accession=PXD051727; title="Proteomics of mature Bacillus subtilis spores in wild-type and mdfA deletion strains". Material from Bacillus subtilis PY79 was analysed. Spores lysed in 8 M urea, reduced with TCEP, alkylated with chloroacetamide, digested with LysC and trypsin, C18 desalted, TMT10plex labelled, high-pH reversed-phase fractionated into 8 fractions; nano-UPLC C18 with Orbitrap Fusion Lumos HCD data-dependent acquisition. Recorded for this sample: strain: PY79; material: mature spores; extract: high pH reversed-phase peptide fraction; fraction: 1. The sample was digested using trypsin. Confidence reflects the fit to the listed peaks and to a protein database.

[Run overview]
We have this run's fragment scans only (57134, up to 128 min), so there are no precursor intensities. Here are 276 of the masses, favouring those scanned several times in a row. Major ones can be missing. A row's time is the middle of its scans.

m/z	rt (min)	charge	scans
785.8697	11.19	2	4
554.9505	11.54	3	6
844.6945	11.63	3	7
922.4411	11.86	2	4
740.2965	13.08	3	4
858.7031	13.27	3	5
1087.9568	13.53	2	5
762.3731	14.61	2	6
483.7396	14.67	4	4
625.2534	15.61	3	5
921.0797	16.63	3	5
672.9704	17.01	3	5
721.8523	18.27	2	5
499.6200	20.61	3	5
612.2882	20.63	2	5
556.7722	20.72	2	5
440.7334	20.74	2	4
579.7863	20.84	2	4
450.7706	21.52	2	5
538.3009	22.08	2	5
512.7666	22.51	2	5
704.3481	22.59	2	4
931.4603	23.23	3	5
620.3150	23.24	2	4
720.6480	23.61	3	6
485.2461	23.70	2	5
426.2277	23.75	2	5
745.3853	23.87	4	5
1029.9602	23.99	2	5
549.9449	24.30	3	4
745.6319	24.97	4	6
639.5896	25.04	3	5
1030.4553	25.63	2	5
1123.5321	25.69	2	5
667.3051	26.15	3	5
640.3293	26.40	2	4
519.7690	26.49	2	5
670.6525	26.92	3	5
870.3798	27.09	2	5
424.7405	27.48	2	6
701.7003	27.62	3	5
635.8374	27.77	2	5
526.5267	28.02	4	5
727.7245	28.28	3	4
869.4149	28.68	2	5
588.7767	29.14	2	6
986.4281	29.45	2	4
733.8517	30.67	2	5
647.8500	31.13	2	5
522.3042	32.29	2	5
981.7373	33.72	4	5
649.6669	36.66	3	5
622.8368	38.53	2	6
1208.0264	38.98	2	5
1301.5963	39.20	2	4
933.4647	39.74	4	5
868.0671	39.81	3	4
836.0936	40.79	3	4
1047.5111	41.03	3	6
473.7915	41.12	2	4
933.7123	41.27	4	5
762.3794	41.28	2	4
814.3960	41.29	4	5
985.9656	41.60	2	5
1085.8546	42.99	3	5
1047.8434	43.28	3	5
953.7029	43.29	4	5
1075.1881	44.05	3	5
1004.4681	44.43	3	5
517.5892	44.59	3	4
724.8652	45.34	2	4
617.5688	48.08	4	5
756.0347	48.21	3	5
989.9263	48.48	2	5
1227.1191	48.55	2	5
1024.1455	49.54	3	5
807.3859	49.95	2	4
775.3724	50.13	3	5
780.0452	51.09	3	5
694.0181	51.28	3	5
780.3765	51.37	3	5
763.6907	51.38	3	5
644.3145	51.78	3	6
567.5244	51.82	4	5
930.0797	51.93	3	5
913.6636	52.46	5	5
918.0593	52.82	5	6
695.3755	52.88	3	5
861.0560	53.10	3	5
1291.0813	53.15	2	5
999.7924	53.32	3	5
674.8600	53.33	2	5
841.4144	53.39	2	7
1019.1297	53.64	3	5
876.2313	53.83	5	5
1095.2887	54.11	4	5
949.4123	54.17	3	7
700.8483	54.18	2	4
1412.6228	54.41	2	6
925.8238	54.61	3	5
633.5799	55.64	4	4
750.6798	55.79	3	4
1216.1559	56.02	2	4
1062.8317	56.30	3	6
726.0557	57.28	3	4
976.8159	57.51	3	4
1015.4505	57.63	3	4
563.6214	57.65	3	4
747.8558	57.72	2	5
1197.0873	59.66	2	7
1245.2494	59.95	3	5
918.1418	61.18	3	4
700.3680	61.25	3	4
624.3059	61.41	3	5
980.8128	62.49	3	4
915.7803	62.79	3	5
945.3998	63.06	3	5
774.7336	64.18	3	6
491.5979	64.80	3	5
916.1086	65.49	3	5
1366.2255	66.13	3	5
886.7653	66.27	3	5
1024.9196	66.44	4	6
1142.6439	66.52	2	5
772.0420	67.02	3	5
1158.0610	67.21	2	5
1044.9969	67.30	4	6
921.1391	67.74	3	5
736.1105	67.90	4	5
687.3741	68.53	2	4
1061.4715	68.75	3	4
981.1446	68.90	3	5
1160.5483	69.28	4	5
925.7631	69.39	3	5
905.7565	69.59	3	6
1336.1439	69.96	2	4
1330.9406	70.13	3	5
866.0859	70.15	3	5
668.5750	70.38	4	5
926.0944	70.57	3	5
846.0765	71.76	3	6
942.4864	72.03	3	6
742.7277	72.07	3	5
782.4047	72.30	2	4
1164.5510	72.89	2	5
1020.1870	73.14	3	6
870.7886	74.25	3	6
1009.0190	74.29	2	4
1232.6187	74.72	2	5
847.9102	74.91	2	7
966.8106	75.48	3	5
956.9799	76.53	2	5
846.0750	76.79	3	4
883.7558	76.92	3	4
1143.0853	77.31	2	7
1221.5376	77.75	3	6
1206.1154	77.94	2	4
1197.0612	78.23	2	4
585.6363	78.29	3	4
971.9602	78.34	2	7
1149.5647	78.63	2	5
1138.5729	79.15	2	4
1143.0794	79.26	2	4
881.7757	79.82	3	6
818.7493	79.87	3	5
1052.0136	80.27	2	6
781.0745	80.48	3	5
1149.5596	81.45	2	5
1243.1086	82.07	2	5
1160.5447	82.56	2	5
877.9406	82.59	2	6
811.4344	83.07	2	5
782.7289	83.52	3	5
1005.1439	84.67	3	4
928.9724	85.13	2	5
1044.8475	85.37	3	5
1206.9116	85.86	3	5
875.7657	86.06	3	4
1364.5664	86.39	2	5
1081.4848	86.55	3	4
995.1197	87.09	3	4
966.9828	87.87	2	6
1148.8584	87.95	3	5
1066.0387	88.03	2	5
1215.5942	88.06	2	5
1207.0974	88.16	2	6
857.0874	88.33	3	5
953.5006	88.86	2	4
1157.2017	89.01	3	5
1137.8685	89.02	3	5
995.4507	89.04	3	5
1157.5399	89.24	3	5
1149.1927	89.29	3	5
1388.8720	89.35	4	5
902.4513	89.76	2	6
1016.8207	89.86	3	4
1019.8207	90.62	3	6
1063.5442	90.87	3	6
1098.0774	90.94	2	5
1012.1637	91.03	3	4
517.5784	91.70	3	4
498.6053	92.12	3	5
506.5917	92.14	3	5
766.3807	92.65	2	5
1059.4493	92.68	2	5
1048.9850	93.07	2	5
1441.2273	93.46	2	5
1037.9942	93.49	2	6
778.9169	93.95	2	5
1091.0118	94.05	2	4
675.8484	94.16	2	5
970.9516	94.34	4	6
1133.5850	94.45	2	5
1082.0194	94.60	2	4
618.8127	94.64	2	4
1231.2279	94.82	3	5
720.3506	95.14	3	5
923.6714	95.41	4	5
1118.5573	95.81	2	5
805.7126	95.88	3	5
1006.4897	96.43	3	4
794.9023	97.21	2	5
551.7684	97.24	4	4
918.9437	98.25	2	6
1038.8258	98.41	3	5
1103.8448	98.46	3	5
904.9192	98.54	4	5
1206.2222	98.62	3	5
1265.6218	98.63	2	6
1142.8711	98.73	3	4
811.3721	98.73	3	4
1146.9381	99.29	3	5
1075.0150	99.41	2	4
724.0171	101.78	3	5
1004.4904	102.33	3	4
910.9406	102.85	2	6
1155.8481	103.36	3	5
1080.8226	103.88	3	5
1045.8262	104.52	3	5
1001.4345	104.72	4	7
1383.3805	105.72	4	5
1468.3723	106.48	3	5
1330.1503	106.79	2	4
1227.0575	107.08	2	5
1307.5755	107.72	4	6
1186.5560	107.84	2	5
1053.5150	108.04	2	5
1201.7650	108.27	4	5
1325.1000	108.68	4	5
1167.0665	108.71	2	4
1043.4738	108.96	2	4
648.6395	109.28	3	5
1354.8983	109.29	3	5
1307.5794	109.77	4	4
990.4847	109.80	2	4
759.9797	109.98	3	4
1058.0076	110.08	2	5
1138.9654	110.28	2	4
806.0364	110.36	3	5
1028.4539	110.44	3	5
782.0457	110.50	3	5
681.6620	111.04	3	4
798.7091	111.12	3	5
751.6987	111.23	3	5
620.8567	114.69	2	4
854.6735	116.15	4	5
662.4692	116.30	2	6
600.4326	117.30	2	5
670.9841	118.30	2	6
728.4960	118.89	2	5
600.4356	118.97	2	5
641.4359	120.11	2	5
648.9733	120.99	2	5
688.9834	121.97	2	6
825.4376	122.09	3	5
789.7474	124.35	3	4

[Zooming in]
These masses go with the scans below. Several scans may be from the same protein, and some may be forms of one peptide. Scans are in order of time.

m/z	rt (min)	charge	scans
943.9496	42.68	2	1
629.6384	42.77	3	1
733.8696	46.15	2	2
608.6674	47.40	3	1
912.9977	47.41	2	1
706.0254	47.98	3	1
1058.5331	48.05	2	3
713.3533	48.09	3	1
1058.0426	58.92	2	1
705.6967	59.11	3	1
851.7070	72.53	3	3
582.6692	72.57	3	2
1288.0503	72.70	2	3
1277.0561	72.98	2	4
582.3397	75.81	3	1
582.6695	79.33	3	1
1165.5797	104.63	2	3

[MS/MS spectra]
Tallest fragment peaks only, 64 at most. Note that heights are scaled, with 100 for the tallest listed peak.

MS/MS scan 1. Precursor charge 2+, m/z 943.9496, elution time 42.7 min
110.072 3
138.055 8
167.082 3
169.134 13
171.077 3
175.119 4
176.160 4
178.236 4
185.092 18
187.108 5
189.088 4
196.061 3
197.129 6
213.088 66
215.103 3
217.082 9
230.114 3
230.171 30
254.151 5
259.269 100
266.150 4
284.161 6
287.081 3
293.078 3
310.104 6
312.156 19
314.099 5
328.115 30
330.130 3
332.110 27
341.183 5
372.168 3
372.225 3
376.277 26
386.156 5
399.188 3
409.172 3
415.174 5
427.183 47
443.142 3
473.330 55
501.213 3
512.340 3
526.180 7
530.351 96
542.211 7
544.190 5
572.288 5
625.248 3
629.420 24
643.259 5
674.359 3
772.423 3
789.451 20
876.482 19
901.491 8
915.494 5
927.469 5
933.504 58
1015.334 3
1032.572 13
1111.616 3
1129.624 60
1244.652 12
Peak assignments: 376.277 = y1; 473.330 = y2; 530.351 = y3; 629.420 = y4; 789.451 = y5; 876.482 = y6; 933.504 = y7; 1032.572 = y8; 1129.624 = y9; 1244.652 = y10; 217.082 = b2; 332.110 = b3; 544.190 = b5; 643.259 = b6; 512.340 = y3-H2O; 772.423 = y5-NH3; 915.494 = y7-H2O; 1111.616 = y9-H2O; 314.099 = b3-H2O; 526.180 = b5-H2O; 625.248 = b6-H2O; 189.088 = a2; 169.134 = int. PV-CO; 185.092 = int. DP-CO; 187.108 = int. DV-CO; 197.129 = int. PV; 213.088 = int. DP; 215.103 = int. DV; 254.151 = int. PVG; 312.156 = int. PDV; 328.115 = int. DDP; 330.130 = int. DVD; 341.183 = int. PVGS; 427.183 = int. DPDV; 443.142 = int. DDPD; 501.213 = int. PVGSC(+57.02); 230.171 = whole tag
Shortlist:
1) TDDPDVDPVGSC(+57.02)VGPK(+229.16) (99%)
Protein: Transcription termination/antitermination protein NusA (nusA, P32727)

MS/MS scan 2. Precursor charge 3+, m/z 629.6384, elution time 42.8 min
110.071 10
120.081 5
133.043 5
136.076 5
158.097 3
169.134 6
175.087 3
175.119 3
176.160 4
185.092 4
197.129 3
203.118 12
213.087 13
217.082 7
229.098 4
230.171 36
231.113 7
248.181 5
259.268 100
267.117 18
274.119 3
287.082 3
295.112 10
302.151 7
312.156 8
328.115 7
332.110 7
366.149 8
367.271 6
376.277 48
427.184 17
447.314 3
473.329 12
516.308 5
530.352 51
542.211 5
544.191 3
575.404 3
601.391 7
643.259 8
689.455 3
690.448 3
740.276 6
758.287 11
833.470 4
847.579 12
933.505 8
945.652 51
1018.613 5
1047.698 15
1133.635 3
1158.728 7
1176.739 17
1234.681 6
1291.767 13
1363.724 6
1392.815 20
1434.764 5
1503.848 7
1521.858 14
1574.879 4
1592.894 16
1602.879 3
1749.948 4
The same neutral mass as scan 1, at another charge and at about the same time. The peaks in common include scan 1's b2, b3, b5, b6, y1, y2, y3 and y7.
Peak assignments: 376.277 = y1; 473.329 = y2; 530.352 = y3; 933.505 = y7; 217.082 = b2; 332.110 = b3; 544.191 = b5; 643.259 = b6; 758.287 = b7; 740.276 = b7-H2O; 312.156 = int. PDV; 328.115 = int. DDP; 427.184 = int. DPDV; 133.043 = immonium C(cam); 230.171 = whole tag
Shortlist:
1) TDDPDVDPVGSC(+57.02)VGPK(+229.16) (99%)
Protein: Transcription termination/antitermination protein NusA (nusA, P32727)

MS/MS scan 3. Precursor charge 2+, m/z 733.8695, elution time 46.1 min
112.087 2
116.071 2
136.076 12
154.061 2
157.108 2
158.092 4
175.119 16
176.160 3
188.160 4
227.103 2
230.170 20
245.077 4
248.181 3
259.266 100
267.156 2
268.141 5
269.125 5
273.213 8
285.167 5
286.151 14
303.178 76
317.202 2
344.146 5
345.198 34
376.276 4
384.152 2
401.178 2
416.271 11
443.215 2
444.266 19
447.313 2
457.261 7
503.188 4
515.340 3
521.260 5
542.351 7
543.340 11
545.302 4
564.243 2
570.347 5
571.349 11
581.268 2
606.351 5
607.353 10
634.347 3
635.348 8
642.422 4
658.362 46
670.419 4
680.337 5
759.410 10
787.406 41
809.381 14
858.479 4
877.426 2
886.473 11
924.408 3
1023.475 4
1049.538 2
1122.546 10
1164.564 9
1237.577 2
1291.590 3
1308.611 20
Peak assignments: 175.119 = y1; 303.178 = y2; 581.268 = y4; 680.337 = y5; 809.381 = y6; 924.408 = y7; 1023.475 = y8; 1122.546 = y9; 345.198 = b1; 444.266 = b2; 543.340 = b3; 658.362 = b4; 787.406 = b5; 886.473 = b6; 1049.538 = b7; 1164.564 = b8; 157.108 = y1-H2O; 158.092 = y1-NH3; 285.167 = y2-H2O; 286.151 = y2-NH3; 401.178 = y3-NH3; 564.243 = y4-NH3; 317.202 = a1; 416.271 = a2; 515.340 = a3; 759.410 = a5; 858.479 = a6; 245.077 = int. DE; 344.146 = int. VDE; 443.215 = int. VVDE; 112.087 = immonium R-NH3; 136.076 = immonium Y; 230.170 = whole tag
Shortlist:
1) (+229.16)-DVVDEVYDQR (99%)
Protein: Transcription termination/antitermination protein NusA (nusA, P32727)

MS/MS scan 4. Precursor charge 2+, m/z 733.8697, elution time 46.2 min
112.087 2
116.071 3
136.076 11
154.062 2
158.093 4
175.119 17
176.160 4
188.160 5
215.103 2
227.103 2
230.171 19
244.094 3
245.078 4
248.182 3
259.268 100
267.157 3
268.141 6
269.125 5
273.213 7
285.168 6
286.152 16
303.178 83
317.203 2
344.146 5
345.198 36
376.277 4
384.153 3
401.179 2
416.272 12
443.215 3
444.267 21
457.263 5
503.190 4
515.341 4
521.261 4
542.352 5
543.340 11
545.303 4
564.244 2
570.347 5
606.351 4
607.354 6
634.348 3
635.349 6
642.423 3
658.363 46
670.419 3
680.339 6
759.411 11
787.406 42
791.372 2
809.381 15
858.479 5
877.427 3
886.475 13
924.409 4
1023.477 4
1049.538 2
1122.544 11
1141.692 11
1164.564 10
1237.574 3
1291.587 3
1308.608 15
The same precursor as scan 3 and at about the same time. The peaks in common include that scan's b8, y1, y2, y5, y6, y7, y8 and y9.
Peak assignments: 175.119 = y1; 303.178 = y2; 680.339 = y5; 809.381 = y6; 924.409 = y7; 1023.477 = y8; 1122.544 = y9; 345.198 = b1; 444.267 = b2; 543.340 = b3; 658.363 = b4; 787.406 = b5; 886.475 = b6; 1049.538 = b7; 1164.564 = b8; 158.093 = y1-NH3; 285.168 = y2-H2O; 286.152 = y2-NH3; 401.179 = y3-NH3; 564.244 = y4-NH3; 791.372 = y6-H2O; 317.203 = a1; 416.272 = a2; 515.341 = a3; 759.411 = a5; 858.479 = a6; 215.103 = int. VD; 244.094 = int. DQ; 245.078 = int. DE; 344.146 = int. VDE; 443.215 = int. VVDE; 112.087 = immonium R-NH3; 136.076 = immonium Y; 230.171 = whole tag
Shortlist:
1) (+229.16)-DVVDEVYDQR (99%)
Protein: Transcription termination/antitermination protein NusA (nusA, P32727)

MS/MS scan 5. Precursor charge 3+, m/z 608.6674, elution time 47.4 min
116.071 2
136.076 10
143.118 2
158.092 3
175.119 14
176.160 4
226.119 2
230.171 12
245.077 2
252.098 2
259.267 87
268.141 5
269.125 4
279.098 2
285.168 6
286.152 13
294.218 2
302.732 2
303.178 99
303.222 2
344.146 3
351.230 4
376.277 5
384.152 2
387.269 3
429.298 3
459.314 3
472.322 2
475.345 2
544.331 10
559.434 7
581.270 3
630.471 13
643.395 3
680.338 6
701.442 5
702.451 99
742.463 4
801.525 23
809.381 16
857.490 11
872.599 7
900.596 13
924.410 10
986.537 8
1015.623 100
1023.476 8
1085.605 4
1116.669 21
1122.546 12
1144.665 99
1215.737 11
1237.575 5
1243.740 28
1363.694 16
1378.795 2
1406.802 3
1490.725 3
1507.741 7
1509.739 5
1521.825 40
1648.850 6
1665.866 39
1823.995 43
Against scan 4, this peptide measures about 357.26 Da heavier. Shared peaks include that scan's y1, y2, y5, y6, y7, y8 and y9. Shifted by that mass: that scan's b1 to 702.451 (b2 here), b2 to 801.525 (b3 here), b3 to 900.596 (b4 here), b4 to 1015.623 (b5 here), b5 to 1144.665 (b6 here).
Peak assignments: 175.119 = y1; 303.178 = y2; 581.270 = y4; 680.338 = y5; 809.381 = y6; 924.410 = y7; 1023.476 = y8; 1122.546 = y9; 1237.575 = y10; 294.218 = b1²⁺; 702.451 = b2; 801.525 = b3; 900.596 = b4; 1015.623 = b5; 1144.665 = b6; 1243.740 = b7; 1406.802 = b8; 1521.825 = b9; 158.092 = y1-NH3; 285.168 = y2-H2O; 286.152 = y2-NH3; 559.434 = a1; 872.599 = a4; 1116.669 = a6; 1215.737 = a7; 1378.795 = a8; 1823.995 = prec; 245.077 = int. DE; 279.098 = int. YD; 344.146 = int. VDE; 136.076 = immonium Y; 230.171 = whole tag
Shortlist:
1) (+229.16)-K(+229.16)DVVDEVYDQR (99%)
Protein: Transcription termination/antitermination protein NusA (nusA, P32727)

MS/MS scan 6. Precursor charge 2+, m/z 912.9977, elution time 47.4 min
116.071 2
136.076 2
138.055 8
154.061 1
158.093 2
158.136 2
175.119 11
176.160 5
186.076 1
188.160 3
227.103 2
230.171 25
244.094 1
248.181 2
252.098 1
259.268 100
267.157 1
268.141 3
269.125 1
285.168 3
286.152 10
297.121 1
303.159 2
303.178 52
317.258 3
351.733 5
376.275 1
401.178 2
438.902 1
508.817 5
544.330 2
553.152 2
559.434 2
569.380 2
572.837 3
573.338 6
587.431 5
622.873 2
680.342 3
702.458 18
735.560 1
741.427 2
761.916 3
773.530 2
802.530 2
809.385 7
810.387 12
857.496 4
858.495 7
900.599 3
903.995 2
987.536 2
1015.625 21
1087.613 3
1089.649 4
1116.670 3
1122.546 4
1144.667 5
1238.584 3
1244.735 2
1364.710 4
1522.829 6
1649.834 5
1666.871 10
Peak assignments: 175.119 = y1; 303.178 = y2; 680.342 = y5; 809.385 = y6; 1122.546 = y9; 587.431 = b1; 702.458 = b2; 900.599 = b4; 1015.625 = b5; 1144.667 = b6; 572.837 = b6²⁺; 158.093 = y1-NH3; 285.168 = y2-H2O; 286.152 = y2-NH3; 401.178 = y3-NH3; 559.434 = a1; 773.530 = a3; 1116.670 = a6; 903.995 = prec-NH3²⁺; 136.076 = immonium Y; 230.171 = whole tag; 573.338 = b6²⁺ isotope; 810.387 = y6 isotope
Shortlist:
1) (+229.16)-K(+229.16)DVVDEVYDQR as its M+1 isotope (99%)
Protein: Transcription termination/antitermination protein NusA (nusA, P32727)

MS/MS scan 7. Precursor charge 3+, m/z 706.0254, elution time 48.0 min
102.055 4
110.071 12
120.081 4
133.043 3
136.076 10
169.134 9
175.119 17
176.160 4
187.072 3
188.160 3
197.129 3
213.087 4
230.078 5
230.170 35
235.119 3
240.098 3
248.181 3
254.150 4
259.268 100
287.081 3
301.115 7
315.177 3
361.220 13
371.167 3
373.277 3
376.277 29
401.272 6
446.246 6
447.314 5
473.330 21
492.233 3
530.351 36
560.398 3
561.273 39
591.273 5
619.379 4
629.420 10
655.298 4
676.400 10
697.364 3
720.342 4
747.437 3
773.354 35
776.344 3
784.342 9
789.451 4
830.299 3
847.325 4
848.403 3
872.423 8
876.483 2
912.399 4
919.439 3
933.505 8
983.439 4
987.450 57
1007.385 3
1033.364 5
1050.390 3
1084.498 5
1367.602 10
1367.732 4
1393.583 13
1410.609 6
Compared with scan 2, this peptide measures about 229.16 Da heavier. Shared peaks include that scan's y1, y2, y3 and y7. Shifted by that mass: that scan's b2 to 446.246, b3 to 561.273, b5 to 773.354, b6 to 872.423, b7 to 987.450.
Peak assignments: 376.277 = y1; 473.330 = y2; 530.351 = y3; 629.420 = y4; 789.451 = y5; 876.483 = y6; 933.505 = y7; 446.246 = b2; 561.273 = b3; 773.354 = b5; 872.423 = b6; 987.450 = b7; 1084.498 = b8; 169.134 = int. PV-CO; 197.129 = int. PV; 213.087 = int. DP; 254.150 = int. PVG; 133.043 = immonium C(cam); 230.170 = whole tag
Shortlist:
1) (+229.16)-TDDPDVDPVGSC(+57.02)VGPK(+229.16) (99%)
Protein: Transcription termination/antitermination protein NusA (nusA, P32727)

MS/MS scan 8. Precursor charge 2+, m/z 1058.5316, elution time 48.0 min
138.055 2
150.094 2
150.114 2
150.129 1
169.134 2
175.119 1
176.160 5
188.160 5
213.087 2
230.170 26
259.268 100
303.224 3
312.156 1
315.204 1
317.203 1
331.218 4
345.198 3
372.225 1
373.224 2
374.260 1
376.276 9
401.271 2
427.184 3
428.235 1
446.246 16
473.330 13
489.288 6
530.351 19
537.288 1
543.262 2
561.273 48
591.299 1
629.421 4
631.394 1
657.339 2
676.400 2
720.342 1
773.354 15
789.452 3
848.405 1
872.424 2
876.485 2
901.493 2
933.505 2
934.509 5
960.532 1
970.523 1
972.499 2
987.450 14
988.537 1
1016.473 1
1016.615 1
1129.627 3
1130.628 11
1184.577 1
Same neutral mass as scan 7, in a different charge state and at about the same time. The peaks in common include scan 7's b7, y1, y2, y3, y4, y5, y6 and y7.
Peak assignments: 376.276 = y1; 473.330 = y2; 530.351 = y3; 629.421 = y4; 789.452 = y5; 876.485 = y6; 933.505 = y7; 1129.627 = y9; 331.218 = b1; 446.246 = b2; 561.273 = b3; 773.354 = b5; 872.424 = b6; 987.450 = b7; 428.235 = b2-H2O; 543.262 = b3-H2O; 303.224 = a1; 213.087 = int. DP; 312.156 = int. PDV; 427.184 = int. DPDV; 230.170 = whole tag
Shortlist:
1) (+229.16)-TDDPDVDPVGSC(+57.02)VGPK(+229.16) (99%)
Protein: Transcription termination/antitermination protein NusA (nusA, P32727)

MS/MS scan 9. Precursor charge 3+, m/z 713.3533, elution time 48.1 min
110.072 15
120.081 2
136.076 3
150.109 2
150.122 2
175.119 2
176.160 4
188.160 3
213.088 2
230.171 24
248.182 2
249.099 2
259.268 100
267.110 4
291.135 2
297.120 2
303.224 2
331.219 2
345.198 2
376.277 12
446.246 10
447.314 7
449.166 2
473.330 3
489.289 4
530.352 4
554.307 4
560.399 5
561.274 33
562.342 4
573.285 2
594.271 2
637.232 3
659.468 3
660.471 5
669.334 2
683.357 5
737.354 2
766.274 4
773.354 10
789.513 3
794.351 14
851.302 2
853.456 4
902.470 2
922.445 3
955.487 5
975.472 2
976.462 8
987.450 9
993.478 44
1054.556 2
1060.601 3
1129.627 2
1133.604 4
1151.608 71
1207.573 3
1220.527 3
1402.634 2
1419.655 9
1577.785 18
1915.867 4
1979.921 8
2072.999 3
Peak assignments: -
Shortlist: no confident match

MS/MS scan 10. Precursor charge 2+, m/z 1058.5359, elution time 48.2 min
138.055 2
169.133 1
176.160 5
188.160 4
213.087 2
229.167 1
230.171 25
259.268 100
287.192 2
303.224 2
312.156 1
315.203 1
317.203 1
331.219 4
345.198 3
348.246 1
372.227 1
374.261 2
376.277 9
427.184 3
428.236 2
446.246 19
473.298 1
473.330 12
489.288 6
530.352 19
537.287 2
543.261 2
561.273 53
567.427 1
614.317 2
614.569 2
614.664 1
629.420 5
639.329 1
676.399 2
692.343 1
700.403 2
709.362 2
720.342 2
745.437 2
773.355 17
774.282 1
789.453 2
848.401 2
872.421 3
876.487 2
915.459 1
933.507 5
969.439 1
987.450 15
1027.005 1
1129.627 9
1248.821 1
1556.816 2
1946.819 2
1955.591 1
Same neutral mass as scan 7, in a different charge state and at about the same time. Shared peaks include scan 7's b7, y1, y2, y3, y4, y5, y6 and y7.
Peak assignments: 376.277 = y1; 473.330 = y2; 530.352 = y3; 629.420 = y4; 789.453 = y5; 876.487 = y6; 933.507 = y7; 1129.627 = y9; 331.219 = b1; 446.246 = b2; 561.273 = b3; 773.355 = b5; 872.421 = b6; 987.450 = b7; 614.317 = y10-NH3²⁺; 428.236 = b2-H2O; 543.261 = b3-H2O; 969.439 = b7-H2O; 303.224 = a1; 213.087 = int. DP; 312.156 = int. PDV; 427.184 = int. DPDV; 230.171 = whole tag
Shortlist:
1) (+229.16)-TDDPDVDPVGSC(+57.02)VGPK(+229.16) (99%)
Protein: Transcription termination/antitermination protein NusA (nusA, P32727)

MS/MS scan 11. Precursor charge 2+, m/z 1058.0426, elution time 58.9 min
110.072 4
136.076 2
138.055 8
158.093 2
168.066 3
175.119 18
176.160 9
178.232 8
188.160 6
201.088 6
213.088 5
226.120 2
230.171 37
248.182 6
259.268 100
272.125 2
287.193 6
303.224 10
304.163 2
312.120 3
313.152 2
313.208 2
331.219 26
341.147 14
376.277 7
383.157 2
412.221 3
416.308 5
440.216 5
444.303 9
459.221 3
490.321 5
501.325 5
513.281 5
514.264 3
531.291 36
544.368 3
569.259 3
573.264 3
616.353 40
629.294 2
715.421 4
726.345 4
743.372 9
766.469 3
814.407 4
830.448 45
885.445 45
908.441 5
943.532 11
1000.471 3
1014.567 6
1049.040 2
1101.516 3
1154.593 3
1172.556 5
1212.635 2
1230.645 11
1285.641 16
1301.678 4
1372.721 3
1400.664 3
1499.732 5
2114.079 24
Peak assignments: 175.119 = y1; 304.163 = y2; 531.291 = y4; 743.372 = y6; 814.407 = y7; 885.445 = y8; 1000.471 = y9; 1101.516 = y10; 1172.556 = y11; 1285.641 = y12; 1400.664 = y13; 1499.732 = y14; 331.219 = b1; 444.303 = b2; 501.325 = b3; 616.353 = b4; 715.421 = b5; 830.448 = b6; 943.532 = b7; 1014.567 = b8; 1230.645 = b10; 1301.678 = b11; 1372.721 = b12; 158.093 = y1-NH3; 513.281 = y4-H2O; 514.264 = y4-NH3; 629.294 = y5-NH3; 726.345 = y6-NH3; 1212.635 = b10-H2O; 303.224 = a1; 416.308 = a2; 1049.040 = prec-H2O²⁺; 213.088 = int. PD; 272.125 = int. GDV; 341.147 = int. PDQ; 440.216 = int. PDQV; 569.259 = int. PDQVE; 230.171 = whole tag
Shortlist:
1) (+229.16)-TIGDVDIATDAAPDQVER (99%)
Protein: CCA-adding enzyme (cca, P42977)

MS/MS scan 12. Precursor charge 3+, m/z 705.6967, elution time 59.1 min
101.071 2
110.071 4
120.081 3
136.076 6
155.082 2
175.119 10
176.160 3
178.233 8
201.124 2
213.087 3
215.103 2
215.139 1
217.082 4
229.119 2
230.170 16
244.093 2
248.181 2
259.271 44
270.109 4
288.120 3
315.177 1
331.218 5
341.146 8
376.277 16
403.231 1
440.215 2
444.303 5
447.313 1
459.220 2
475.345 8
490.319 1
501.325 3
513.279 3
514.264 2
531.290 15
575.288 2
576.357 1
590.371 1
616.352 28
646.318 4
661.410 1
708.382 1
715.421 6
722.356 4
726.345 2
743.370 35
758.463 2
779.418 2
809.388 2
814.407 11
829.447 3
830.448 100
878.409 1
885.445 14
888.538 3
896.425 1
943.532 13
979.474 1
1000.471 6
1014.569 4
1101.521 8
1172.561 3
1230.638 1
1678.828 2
The same neutral mass as scan 11, in a different charge state and at about the same time. Shared peaks include that scan's y1, y4, y6, y7, y8, y9, y10 and y11.
Peak assignments: 175.119 = y1; 403.231 = y3; 531.290 = y4; 646.318 = y5; 743.370 = y6; 814.407 = y7; 885.445 = y8; 1000.471 = y9; 1101.521 = y10; 1172.561 = y11; 331.218 = b1; 444.303 = b2; 501.325 = b3; 616.352 = b4; 715.421 = b5; 830.448 = b6; 943.532 = b7; 1014.569 = b8; 1230.638 = b10; 513.279 = y4-H2O; 514.264 = y4-NH3; 726.345 = y6-NH3; 201.124 = int. DI-CO; 213.087 = int. PD; 215.103 = int. DV; 217.082 = int. TD; 229.119 = int. DI; 244.093 = int. DQ; 270.109 = int. ATD-H2O; 288.120 = int. ATD; 341.146 = int. PDQ; 440.215 = int. PDQV; 101.071 = immonium Q; 230.170 = whole tag
Shortlist:
1) (+229.16)-TIGDVDIATDAAPDQVER (99%)
Protein: CCA-adding enzyme (cca, P42977)

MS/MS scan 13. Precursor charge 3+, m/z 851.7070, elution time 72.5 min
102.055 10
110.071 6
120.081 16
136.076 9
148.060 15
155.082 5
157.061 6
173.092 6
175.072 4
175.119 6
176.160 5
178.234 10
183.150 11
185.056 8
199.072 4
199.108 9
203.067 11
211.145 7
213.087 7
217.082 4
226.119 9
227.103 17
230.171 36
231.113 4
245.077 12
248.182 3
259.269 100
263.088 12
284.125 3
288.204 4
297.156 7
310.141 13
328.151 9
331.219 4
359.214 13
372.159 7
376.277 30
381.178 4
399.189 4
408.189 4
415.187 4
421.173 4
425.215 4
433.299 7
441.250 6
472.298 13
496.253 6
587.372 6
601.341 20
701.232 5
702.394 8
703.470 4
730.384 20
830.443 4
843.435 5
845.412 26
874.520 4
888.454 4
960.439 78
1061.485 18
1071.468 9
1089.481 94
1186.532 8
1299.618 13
Peak assignments: 148.060 = y1; 263.088 = y2; 359.214 = b1; 472.298 = b2; 601.341 = b3; 730.384 = b4; 845.412 = b5; 960.439 = b6; 1089.481 = b7; 1186.532 = b8; 1299.618 = b9; 245.077 = y2-H2O; 1071.468 = b7-H2O; 331.219 = a1; 702.394 = a4; 1061.485 = a7; 155.082 = int. TA-H2O; 173.092 = int. TA; 175.072 = int. SD-CO; 183.150 = int. PL-CO; 185.056 = int. SD-H2O; 199.072 = int. ES-H2O; 199.108 = int. EP-CO; 203.067 = int. SD; 211.145 = int. PL; 217.082 = int. ES; 227.103 = int. EP; 310.141 = int. TEP-H2O; 328.151 = int. TEP; 399.189 = int. PETA; 102.055 = immonium E; 120.081 = immonium F; 230.171 = whole tag
Shortlist:
1) (+229.16)-ELEEDDEPLFTEPETAESDE (99%)
Protein: Transcription termination/antitermination protein NusA (nusA, P32727)

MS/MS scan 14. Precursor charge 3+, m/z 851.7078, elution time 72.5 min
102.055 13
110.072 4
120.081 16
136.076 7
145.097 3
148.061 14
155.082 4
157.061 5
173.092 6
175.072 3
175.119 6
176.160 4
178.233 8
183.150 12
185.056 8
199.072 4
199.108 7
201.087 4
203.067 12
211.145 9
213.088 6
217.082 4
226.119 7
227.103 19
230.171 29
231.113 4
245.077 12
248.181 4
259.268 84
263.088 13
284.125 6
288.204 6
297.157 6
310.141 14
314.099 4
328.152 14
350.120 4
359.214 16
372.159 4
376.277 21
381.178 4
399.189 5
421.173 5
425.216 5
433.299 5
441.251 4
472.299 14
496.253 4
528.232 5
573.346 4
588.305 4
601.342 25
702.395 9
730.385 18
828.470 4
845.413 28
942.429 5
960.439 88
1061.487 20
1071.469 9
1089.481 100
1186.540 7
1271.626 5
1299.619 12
The same precursor as scan 13 and at about the same time. Shared peaks include that scan's b4, b5, b6, b7, b8, b9, y1 and y2.
Peak assignments: 148.061 = y1; 263.088 = y2; 350.120 = y3; 359.214 = b1; 472.299 = b2; 601.342 = b3; 730.385 = b4; 845.413 = b5; 960.439 = b6; 1089.481 = b7; 1186.540 = b8; 1299.619 = b9; 245.077 = y2-H2O; 942.429 = b6-H2O; 1071.469 = b7-H2O; 573.346 = a3; 1061.487 = a7; 1271.626 = a9; 145.097 = int. TA-CO; 155.082 = int. TA-H2O; 173.092 = int. TA; 175.072 = int. SD-CO; 183.150 = int. PL-CO; 185.056 = int. SD-H2O; 199.072 = int. ES-H2O; 199.108 = int. EP-CO; 201.087 = int. AE; 203.067 = int. SD; 211.145 = int. PL; 217.082 = int. ES; 227.103 = int. EP; 310.141 = int. TEP-H2O; 328.152 = int. TEP; 399.189 = int. PETA; 528.232 = int. PETAE; 588.305 = int. PLFTE; 102.055 = immonium E; 120.081 = immonium F; 230.171 = whole tag
Shortlist:
1) (+229.16)-ELEEDDEPLFTEPETAESDE (99%)
Protein: Transcription termination/antitermination protein NusA (nusA, P32727)

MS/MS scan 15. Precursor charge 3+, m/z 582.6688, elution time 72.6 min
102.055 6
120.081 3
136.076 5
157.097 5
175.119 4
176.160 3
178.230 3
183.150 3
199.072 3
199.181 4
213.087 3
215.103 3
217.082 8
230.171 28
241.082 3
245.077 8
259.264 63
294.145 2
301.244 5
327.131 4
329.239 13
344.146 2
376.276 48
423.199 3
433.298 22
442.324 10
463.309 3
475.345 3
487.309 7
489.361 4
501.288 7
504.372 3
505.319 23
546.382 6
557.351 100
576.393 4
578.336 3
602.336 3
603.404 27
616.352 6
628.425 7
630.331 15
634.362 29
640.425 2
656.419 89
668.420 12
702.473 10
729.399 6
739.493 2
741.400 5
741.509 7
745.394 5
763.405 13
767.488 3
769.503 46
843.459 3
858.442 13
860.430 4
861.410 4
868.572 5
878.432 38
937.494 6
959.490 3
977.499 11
Peak assignments: 376.276 = y1; 505.319 = y2; 634.362 = y3; 763.405 = y4; 878.432 = y5; 977.499 = y6; 329.239 = b1; 442.324 = b2; 557.351 = b3; 656.419 = b4; 769.503 = b5; 868.572 = b6; 487.309 = y2-H2O; 616.352 = y3-H2O; 745.394 = y4-H2O; 861.410 = y5-NH3; 959.490 = y6-H2O; 301.244 = a1; 628.425 = a4; 741.509 = a5; 215.103 = int. DV; 217.082 = int. N(+0.98)E-CO; 245.077 = int. N(+0.98)E; 344.146 = int. VN(+0.98)E; 102.055 = immonium E; 230.171 = whole tag
Shortlist:
1) (+229.16)-VLDVIVN(+0.98)EEEK(+229.16) (99%)
Protein: Transcription termination/antitermination protein NusA (nusA, P32727)

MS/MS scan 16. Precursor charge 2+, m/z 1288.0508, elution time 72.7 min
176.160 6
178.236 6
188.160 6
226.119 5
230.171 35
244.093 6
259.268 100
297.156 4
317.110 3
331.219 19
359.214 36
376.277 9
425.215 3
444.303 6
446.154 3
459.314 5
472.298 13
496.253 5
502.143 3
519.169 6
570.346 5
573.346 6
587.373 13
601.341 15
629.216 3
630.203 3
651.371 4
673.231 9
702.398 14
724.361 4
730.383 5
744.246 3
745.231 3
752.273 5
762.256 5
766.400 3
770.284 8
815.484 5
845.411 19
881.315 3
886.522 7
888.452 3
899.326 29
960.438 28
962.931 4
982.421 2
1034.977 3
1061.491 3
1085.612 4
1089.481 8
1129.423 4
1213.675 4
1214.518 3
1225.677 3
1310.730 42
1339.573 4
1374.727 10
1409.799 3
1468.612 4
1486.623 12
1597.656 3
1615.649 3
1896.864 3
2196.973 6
Against scan 14, the neutral mass is about 21.99 Da heavier. Recurring here: that scan's b1, b2, b3, b4, b5, b6 and b7.
Peak assignments: 673.231 = y6; 899.326 = y8; 1129.423 = y10; 1486.623 = y13; 359.214 = b1; 472.298 = b2; 601.341 = b3; 730.383 = b4; 845.411 = b5; 960.438 = b6; 1089.481 = b7; 881.315 = y8-H2O; 1468.612 = y13-H2O; 1597.656 = y14-H2O; 331.219 = a1; 444.303 = a2; 573.346 = a3; 1061.491 = a7; 230.171 = whole tag
Shortlist:
1) (+229.16)-ELEEDDEPLFTEPETAESDE with a sodium ion in place of a proton (+21.982 Da) (unlocalised) (90%)
Protein: Transcription termination/antitermination protein NusA (nusA, P32727)

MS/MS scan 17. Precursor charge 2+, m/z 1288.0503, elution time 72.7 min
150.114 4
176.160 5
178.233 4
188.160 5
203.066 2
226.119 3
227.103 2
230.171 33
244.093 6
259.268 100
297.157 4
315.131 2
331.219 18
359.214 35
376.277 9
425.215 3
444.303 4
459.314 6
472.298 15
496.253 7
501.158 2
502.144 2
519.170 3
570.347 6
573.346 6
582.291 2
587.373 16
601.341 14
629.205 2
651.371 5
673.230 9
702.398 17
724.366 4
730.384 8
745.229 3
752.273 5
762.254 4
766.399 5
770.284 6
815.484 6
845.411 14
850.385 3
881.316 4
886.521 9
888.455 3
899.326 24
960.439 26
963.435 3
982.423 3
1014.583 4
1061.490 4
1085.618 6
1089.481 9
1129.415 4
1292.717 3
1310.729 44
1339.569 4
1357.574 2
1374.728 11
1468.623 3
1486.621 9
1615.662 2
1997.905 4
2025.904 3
The same precursor as scan 16 and at about the same time. A modification may sit on another residue here, which would move the fragments between the two sites. Shared peaks include scan 16's b3, b4, b5, b6, b7, y8, y10 and y13.
Peak assignments: 899.326 = y8; 1129.415 = y10; 1486.621 = y13; 1615.662 = y14; 359.214 = b1; 472.298 = b2; 601.341 = b3; 730.384 = b4; 845.411 = b5; 960.439 = b6; 1089.481 = b7; 2025.904 = b15; 881.316 = y8-H2O; 1468.623 = y13-H2O; 331.219 = a1; 444.303 = a2; 573.346 = a3; 1061.490 = a7; 1997.905 = a15; 230.171 = whole tag
Shortlist:
1) (+229.16)-ELEEDDEPLFTEPETAESDE with a sodium ion in place of a proton (+21.982 Da); the site is not settled (90%)
Protein: Transcription termination/antitermination protein NusA (nusA, P32727)

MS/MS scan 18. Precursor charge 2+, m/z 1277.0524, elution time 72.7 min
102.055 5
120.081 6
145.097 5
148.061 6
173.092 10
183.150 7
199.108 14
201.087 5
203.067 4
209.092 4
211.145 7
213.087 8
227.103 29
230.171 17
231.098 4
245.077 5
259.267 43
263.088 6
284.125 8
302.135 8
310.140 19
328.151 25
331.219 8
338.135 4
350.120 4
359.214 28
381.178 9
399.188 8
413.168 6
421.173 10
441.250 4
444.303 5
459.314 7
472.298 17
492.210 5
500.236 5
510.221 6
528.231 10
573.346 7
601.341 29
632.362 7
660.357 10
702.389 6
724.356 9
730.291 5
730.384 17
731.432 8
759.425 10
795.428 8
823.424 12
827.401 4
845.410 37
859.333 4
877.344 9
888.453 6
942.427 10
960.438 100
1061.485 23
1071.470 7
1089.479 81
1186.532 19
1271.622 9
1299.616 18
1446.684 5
Same neutral mass as scan 13, at another charge and at about the same time. Shared peaks include that scan's b4, b5, b6, b7, b8, b9, y1 and y2.
Peak assignments: 148.061 = y1; 263.088 = y2; 350.120 = y3; 877.344 = y8; 359.214 = b1; 472.298 = b2; 601.341 = b3; 730.384 = b4; 845.410 = b5; 960.438 = b6; 1089.479 = b7; 1186.532 = b8; 1299.616 = b9; 1446.684 = b10; 245.077 = y2-H2O; 859.333 = y8-H2O; 827.401 = b5-H2O; 942.427 = b6-H2O; 1071.470 = b7-H2O; 331.219 = a1; 444.303 = a2; 573.346 = a3; 702.389 = a4; 1061.485 = a7; 1271.622 = a9; 145.097 = int. TA-CO; 173.092 = int. TA; 183.150 = int. PL-CO; 199.108 = int. EP-CO; 201.087 = int. AE; 203.067 = int. SD; 209.092 = int. EP-H2O; 211.145 = int. PL; 213.087 = int. TE-H2O; 227.103 = int. EP; 231.098 = int. TE; 284.125 = int. ETA-H2O; 302.135 = int. ETA; 310.140 = int. TEP-H2O; 328.151 = int. TEP; 399.188 = int. PETA; 528.231 = int. PETAE; 102.055 = immonium E; 120.081 = immonium F; 230.171 = whole tag
Shortlist:
1) (+229.16)-ELEEDDEPLFTEPETAESDE (99%)
Protein: Transcription termination/antitermination protein NusA (nusA, P32727)

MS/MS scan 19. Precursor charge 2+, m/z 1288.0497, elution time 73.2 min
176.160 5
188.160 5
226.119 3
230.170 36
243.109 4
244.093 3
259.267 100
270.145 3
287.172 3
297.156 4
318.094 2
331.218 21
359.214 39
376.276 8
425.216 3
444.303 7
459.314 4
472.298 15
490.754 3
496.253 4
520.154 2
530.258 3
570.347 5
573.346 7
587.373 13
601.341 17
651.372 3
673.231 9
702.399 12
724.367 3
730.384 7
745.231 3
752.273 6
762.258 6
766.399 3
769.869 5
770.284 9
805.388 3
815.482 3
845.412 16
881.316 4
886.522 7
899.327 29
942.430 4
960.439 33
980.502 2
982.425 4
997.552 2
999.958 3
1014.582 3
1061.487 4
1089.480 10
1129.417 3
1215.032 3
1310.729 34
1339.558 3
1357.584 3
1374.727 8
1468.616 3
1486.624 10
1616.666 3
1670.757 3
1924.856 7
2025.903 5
The same precursor as scan 17. Recurring here: that scan's b4, b5, b6, b7, b15, y8, y10 and y13.
Peak assignments: 899.327 = y8; 1129.417 = y10; 1486.624 = y13; 359.214 = b1; 472.298 = b2; 601.341 = b3; 730.384 = b4; 845.412 = b5; 960.439 = b6; 1089.480 = b7; 1924.856 = b14; 2025.903 = b15; 881.316 = y8-H2O; 1468.616 = y13-H2O; 942.430 = b6-H2O; 331.218 = a1; 444.303 = a2; 573.346 = a3; 1061.487 = a7; 230.170 = whole tag
Shortlist:
1) (+229.16)-ELEEDDEPLFTEPETAESDE with a sodium ion in place of a proton (+21.982 Da); the site is not settled (90%)
Protein: Transcription termination/antitermination protein NusA (nusA, P32727)

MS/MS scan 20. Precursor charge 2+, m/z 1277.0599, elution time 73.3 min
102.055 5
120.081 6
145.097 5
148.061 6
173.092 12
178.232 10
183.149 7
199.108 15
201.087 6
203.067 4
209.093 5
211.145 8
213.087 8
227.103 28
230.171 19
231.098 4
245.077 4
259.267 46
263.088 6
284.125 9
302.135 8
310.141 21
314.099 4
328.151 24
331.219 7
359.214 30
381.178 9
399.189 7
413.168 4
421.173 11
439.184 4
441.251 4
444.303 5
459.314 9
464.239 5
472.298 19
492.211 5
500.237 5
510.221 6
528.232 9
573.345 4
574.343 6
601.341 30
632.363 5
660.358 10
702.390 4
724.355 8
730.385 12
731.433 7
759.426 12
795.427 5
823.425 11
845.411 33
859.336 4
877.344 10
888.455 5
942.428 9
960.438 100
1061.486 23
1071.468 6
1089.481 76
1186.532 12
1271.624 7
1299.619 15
The same neutral mass as scan 14, in a different charge state. Shared peaks include scan 14's b4, b5, b6, b7, b8, b9, y1 and y2.
Peak assignments: 148.061 = y1; 263.088 = y2; 877.344 = y8; 359.214 = b1; 472.298 = b2; 601.341 = b3; 730.385 = b4; 845.411 = b5; 960.438 = b6; 1089.481 = b7; 1186.532 = b8; 1299.619 = b9; 245.077 = y2-H2O; 859.336 = y8-H2O; 942.428 = b6-H2O; 1071.468 = b7-H2O; 331.219 = a1; 444.303 = a2; 573.345 = a3; 702.390 = a4; 1061.486 = a7; 1271.624 = a9; 145.097 = int. TA-CO; 173.092 = int. TA; 183.149 = int. PL-CO; 199.108 = int. EP-CO; 201.087 = int. AE; 203.067 = int. SD; 209.093 = int. EP-H2O; 211.145 = int. PL; 213.087 = int. TE-H2O; 227.103 = int. EP; 231.098 = int. TE; 284.125 = int. ETA-H2O; 302.135 = int. ETA; 310.141 = int. TEP-H2O; 328.151 = int. TEP; 399.189 = int. PETA; 528.232 = int. PETAE; 102.055 = immonium E; 120.081 = immonium F; 230.171 = whole tag
Shortlist:
1) (+229.16)-ELEEDDEPLFTEPETAESDE (99%)
Protein: Transcription termination/antitermination protein NusA (nusA, P32727)

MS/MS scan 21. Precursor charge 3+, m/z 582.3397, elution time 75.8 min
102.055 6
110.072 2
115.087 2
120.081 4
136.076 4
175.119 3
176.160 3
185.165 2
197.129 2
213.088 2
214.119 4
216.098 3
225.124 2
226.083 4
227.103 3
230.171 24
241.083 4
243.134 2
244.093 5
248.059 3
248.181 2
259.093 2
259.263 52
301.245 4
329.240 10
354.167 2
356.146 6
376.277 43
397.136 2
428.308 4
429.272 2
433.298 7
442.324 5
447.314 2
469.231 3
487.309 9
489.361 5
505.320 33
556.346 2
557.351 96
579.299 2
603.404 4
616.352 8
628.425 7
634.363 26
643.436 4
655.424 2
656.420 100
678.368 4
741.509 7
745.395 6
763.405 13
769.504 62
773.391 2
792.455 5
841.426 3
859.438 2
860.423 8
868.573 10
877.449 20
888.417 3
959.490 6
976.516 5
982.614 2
Relative to scan 15, this peptide measures about 0.99 Da lighter. Recurring here: scan 15's b3, b4, b5, b6, y1, y2, y3 and y4. Moved by the same mass: scan 15's y5 to 877.449, y6 to 976.516.
Peak assignments: 376.277 = y1; 505.320 = y2; 634.363 = y3; 763.405 = y4; 877.449 = y5; 976.516 = y6; 329.240 = b1; 442.324 = b2; 557.351 = b3; 656.420 = b4; 769.504 = b5; 868.573 = b6; 982.614 = b7; 487.309 = y2-H2O; 616.352 = y3-H2O; 745.395 = y4-H2O; 859.438 = y5-H2O; 860.423 = y5-NH3; 959.490 = y6-NH3; 301.245 = a1; 628.425 = a4; 741.509 = a5; 214.119 = int. VN; 216.098 = int. NE-CO; 226.083 = int. NE-H2O; 241.083 = int. EE-H2O; 244.093 = int. NE; 259.093 = int. EE; 102.055 = immonium E; 230.171 = whole tag
Shortlist:
1) (+229.16)-VLDVIVNEEEK(+229.16) (99%)
Protein: Transcription termination/antitermination protein NusA (nusA, P32727)

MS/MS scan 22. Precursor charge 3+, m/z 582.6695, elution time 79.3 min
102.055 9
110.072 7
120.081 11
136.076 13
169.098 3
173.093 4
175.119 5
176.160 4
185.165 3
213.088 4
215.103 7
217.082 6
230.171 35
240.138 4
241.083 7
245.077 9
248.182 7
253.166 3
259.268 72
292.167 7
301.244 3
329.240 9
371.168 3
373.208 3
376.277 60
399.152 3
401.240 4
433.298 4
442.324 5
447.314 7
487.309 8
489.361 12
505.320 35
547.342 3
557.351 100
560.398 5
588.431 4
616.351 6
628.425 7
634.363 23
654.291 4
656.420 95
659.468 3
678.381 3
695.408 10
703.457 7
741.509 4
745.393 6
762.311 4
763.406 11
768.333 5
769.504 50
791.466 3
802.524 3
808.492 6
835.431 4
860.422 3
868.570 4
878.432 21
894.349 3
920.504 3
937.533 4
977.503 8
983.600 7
Same precursor as scan 15, but 7 min later. The peaks in common include that scan's b5, b6, y1, y2, y3, y4, y5 and y6.
Peak assignments: 376.277 = y1; 505.320 = y2; 253.166 = y2²⁺; 634.363 = y3; 763.406 = y4; 878.432 = y5; 977.503 = y6; 329.240 = b1; 442.324 = b2; 557.351 = b3; 656.420 = b4; 769.504 = b5; 868.570 = b6; 983.600 = b7; 487.309 = y2-H2O; 616.351 = y3-H2O; 745.393 = y4-H2O; 860.422 = y5-H2O; 301.244 = a1; 628.425 = a4; 741.509 = a5; 215.103 = int. DV; 217.082 = int. N(+0.98)E-CO; 245.077 = int. N(+0.98)E; 102.055 = immonium E; 230.171 = whole tag
Shortlist:
1) (+229.16)-VLDVIVN(+0.98)EEEK(+229.16) (99%)
Protein: Transcription termination/antitermination protein NusA (nusA, P32727)

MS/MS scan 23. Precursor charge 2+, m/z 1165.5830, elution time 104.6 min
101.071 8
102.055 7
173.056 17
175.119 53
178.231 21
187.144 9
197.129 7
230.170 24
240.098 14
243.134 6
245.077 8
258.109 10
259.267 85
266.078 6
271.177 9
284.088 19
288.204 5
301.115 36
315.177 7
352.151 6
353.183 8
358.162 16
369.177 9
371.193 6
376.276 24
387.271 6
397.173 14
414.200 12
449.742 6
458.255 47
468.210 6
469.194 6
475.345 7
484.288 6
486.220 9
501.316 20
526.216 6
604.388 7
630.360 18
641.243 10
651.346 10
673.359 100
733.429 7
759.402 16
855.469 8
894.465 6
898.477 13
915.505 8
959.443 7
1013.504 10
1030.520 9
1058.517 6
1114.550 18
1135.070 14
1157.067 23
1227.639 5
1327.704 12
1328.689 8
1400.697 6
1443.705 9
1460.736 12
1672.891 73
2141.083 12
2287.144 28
Peak assignments: -
Shortlist: none found

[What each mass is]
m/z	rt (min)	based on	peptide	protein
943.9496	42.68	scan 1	TDDPDVDPVGSC(+57.02)VGPK(+229.16)	nusA
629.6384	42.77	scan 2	TDDPDVDPVGSC(+57.02)VGPK(+229.16)	nusA
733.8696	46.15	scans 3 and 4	(+229.16)-DVVDEVYDQR	nusA
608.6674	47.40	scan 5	(+229.16)-K(+229.16)DVVDEVYDQR	nusA
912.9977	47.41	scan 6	(+229.16)-K(+229.16)DVVDEVYDQR as its M+1 isotope	nusA
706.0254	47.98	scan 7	(+229.16)-TDDPDVDPVGSC(+57.02)VGPK(+229.16)	nusA
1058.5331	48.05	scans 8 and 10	(+229.16)-TDDPDVDPVGSC(+57.02)VGPK(+229.16)	nusA
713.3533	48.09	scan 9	unknown	-
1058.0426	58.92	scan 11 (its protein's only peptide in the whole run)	(+229.16)-TIGDVDIATDAAPDQVER	cca (rests on one peptide)
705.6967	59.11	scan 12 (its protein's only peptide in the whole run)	(+229.16)-TIGDVDIATDAAPDQVER	cca (rests on one peptide)
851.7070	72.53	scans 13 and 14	(+229.16)-ELEEDDEPLFTEPETAESDE	nusA
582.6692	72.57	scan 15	(+229.16)-VLDVIVN(+0.98)EEEK(+229.16)	nusA
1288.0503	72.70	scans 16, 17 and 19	(+229.16)-ELEEDDEPLFTEPETAESDE plus a sodium ion in place of a proton (+21.982 Da), site not determined	nusA
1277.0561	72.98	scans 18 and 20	(+229.16)-ELEEDDEPLFTEPETAESDE	nusA
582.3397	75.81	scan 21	(+229.16)-VLDVIVNEEEK(+229.16)	nusA
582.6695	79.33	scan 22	(+229.16)-VLDVIVN(+0.98)EEEK(+229.16)	nusA
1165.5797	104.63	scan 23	unknown	-

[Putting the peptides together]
- Scans 1, 2, 3, 4, 5, 6, 7, 8, 10, 13, 14, 15, 16, 17, 18, 19, 20, 21 and 22: 5 peptides of Transcription termination/antitermination protein NusA (nusA, P32727). These scans cover residues 62-72, 239-254, 292-302 and 352-371 of its 371 residues.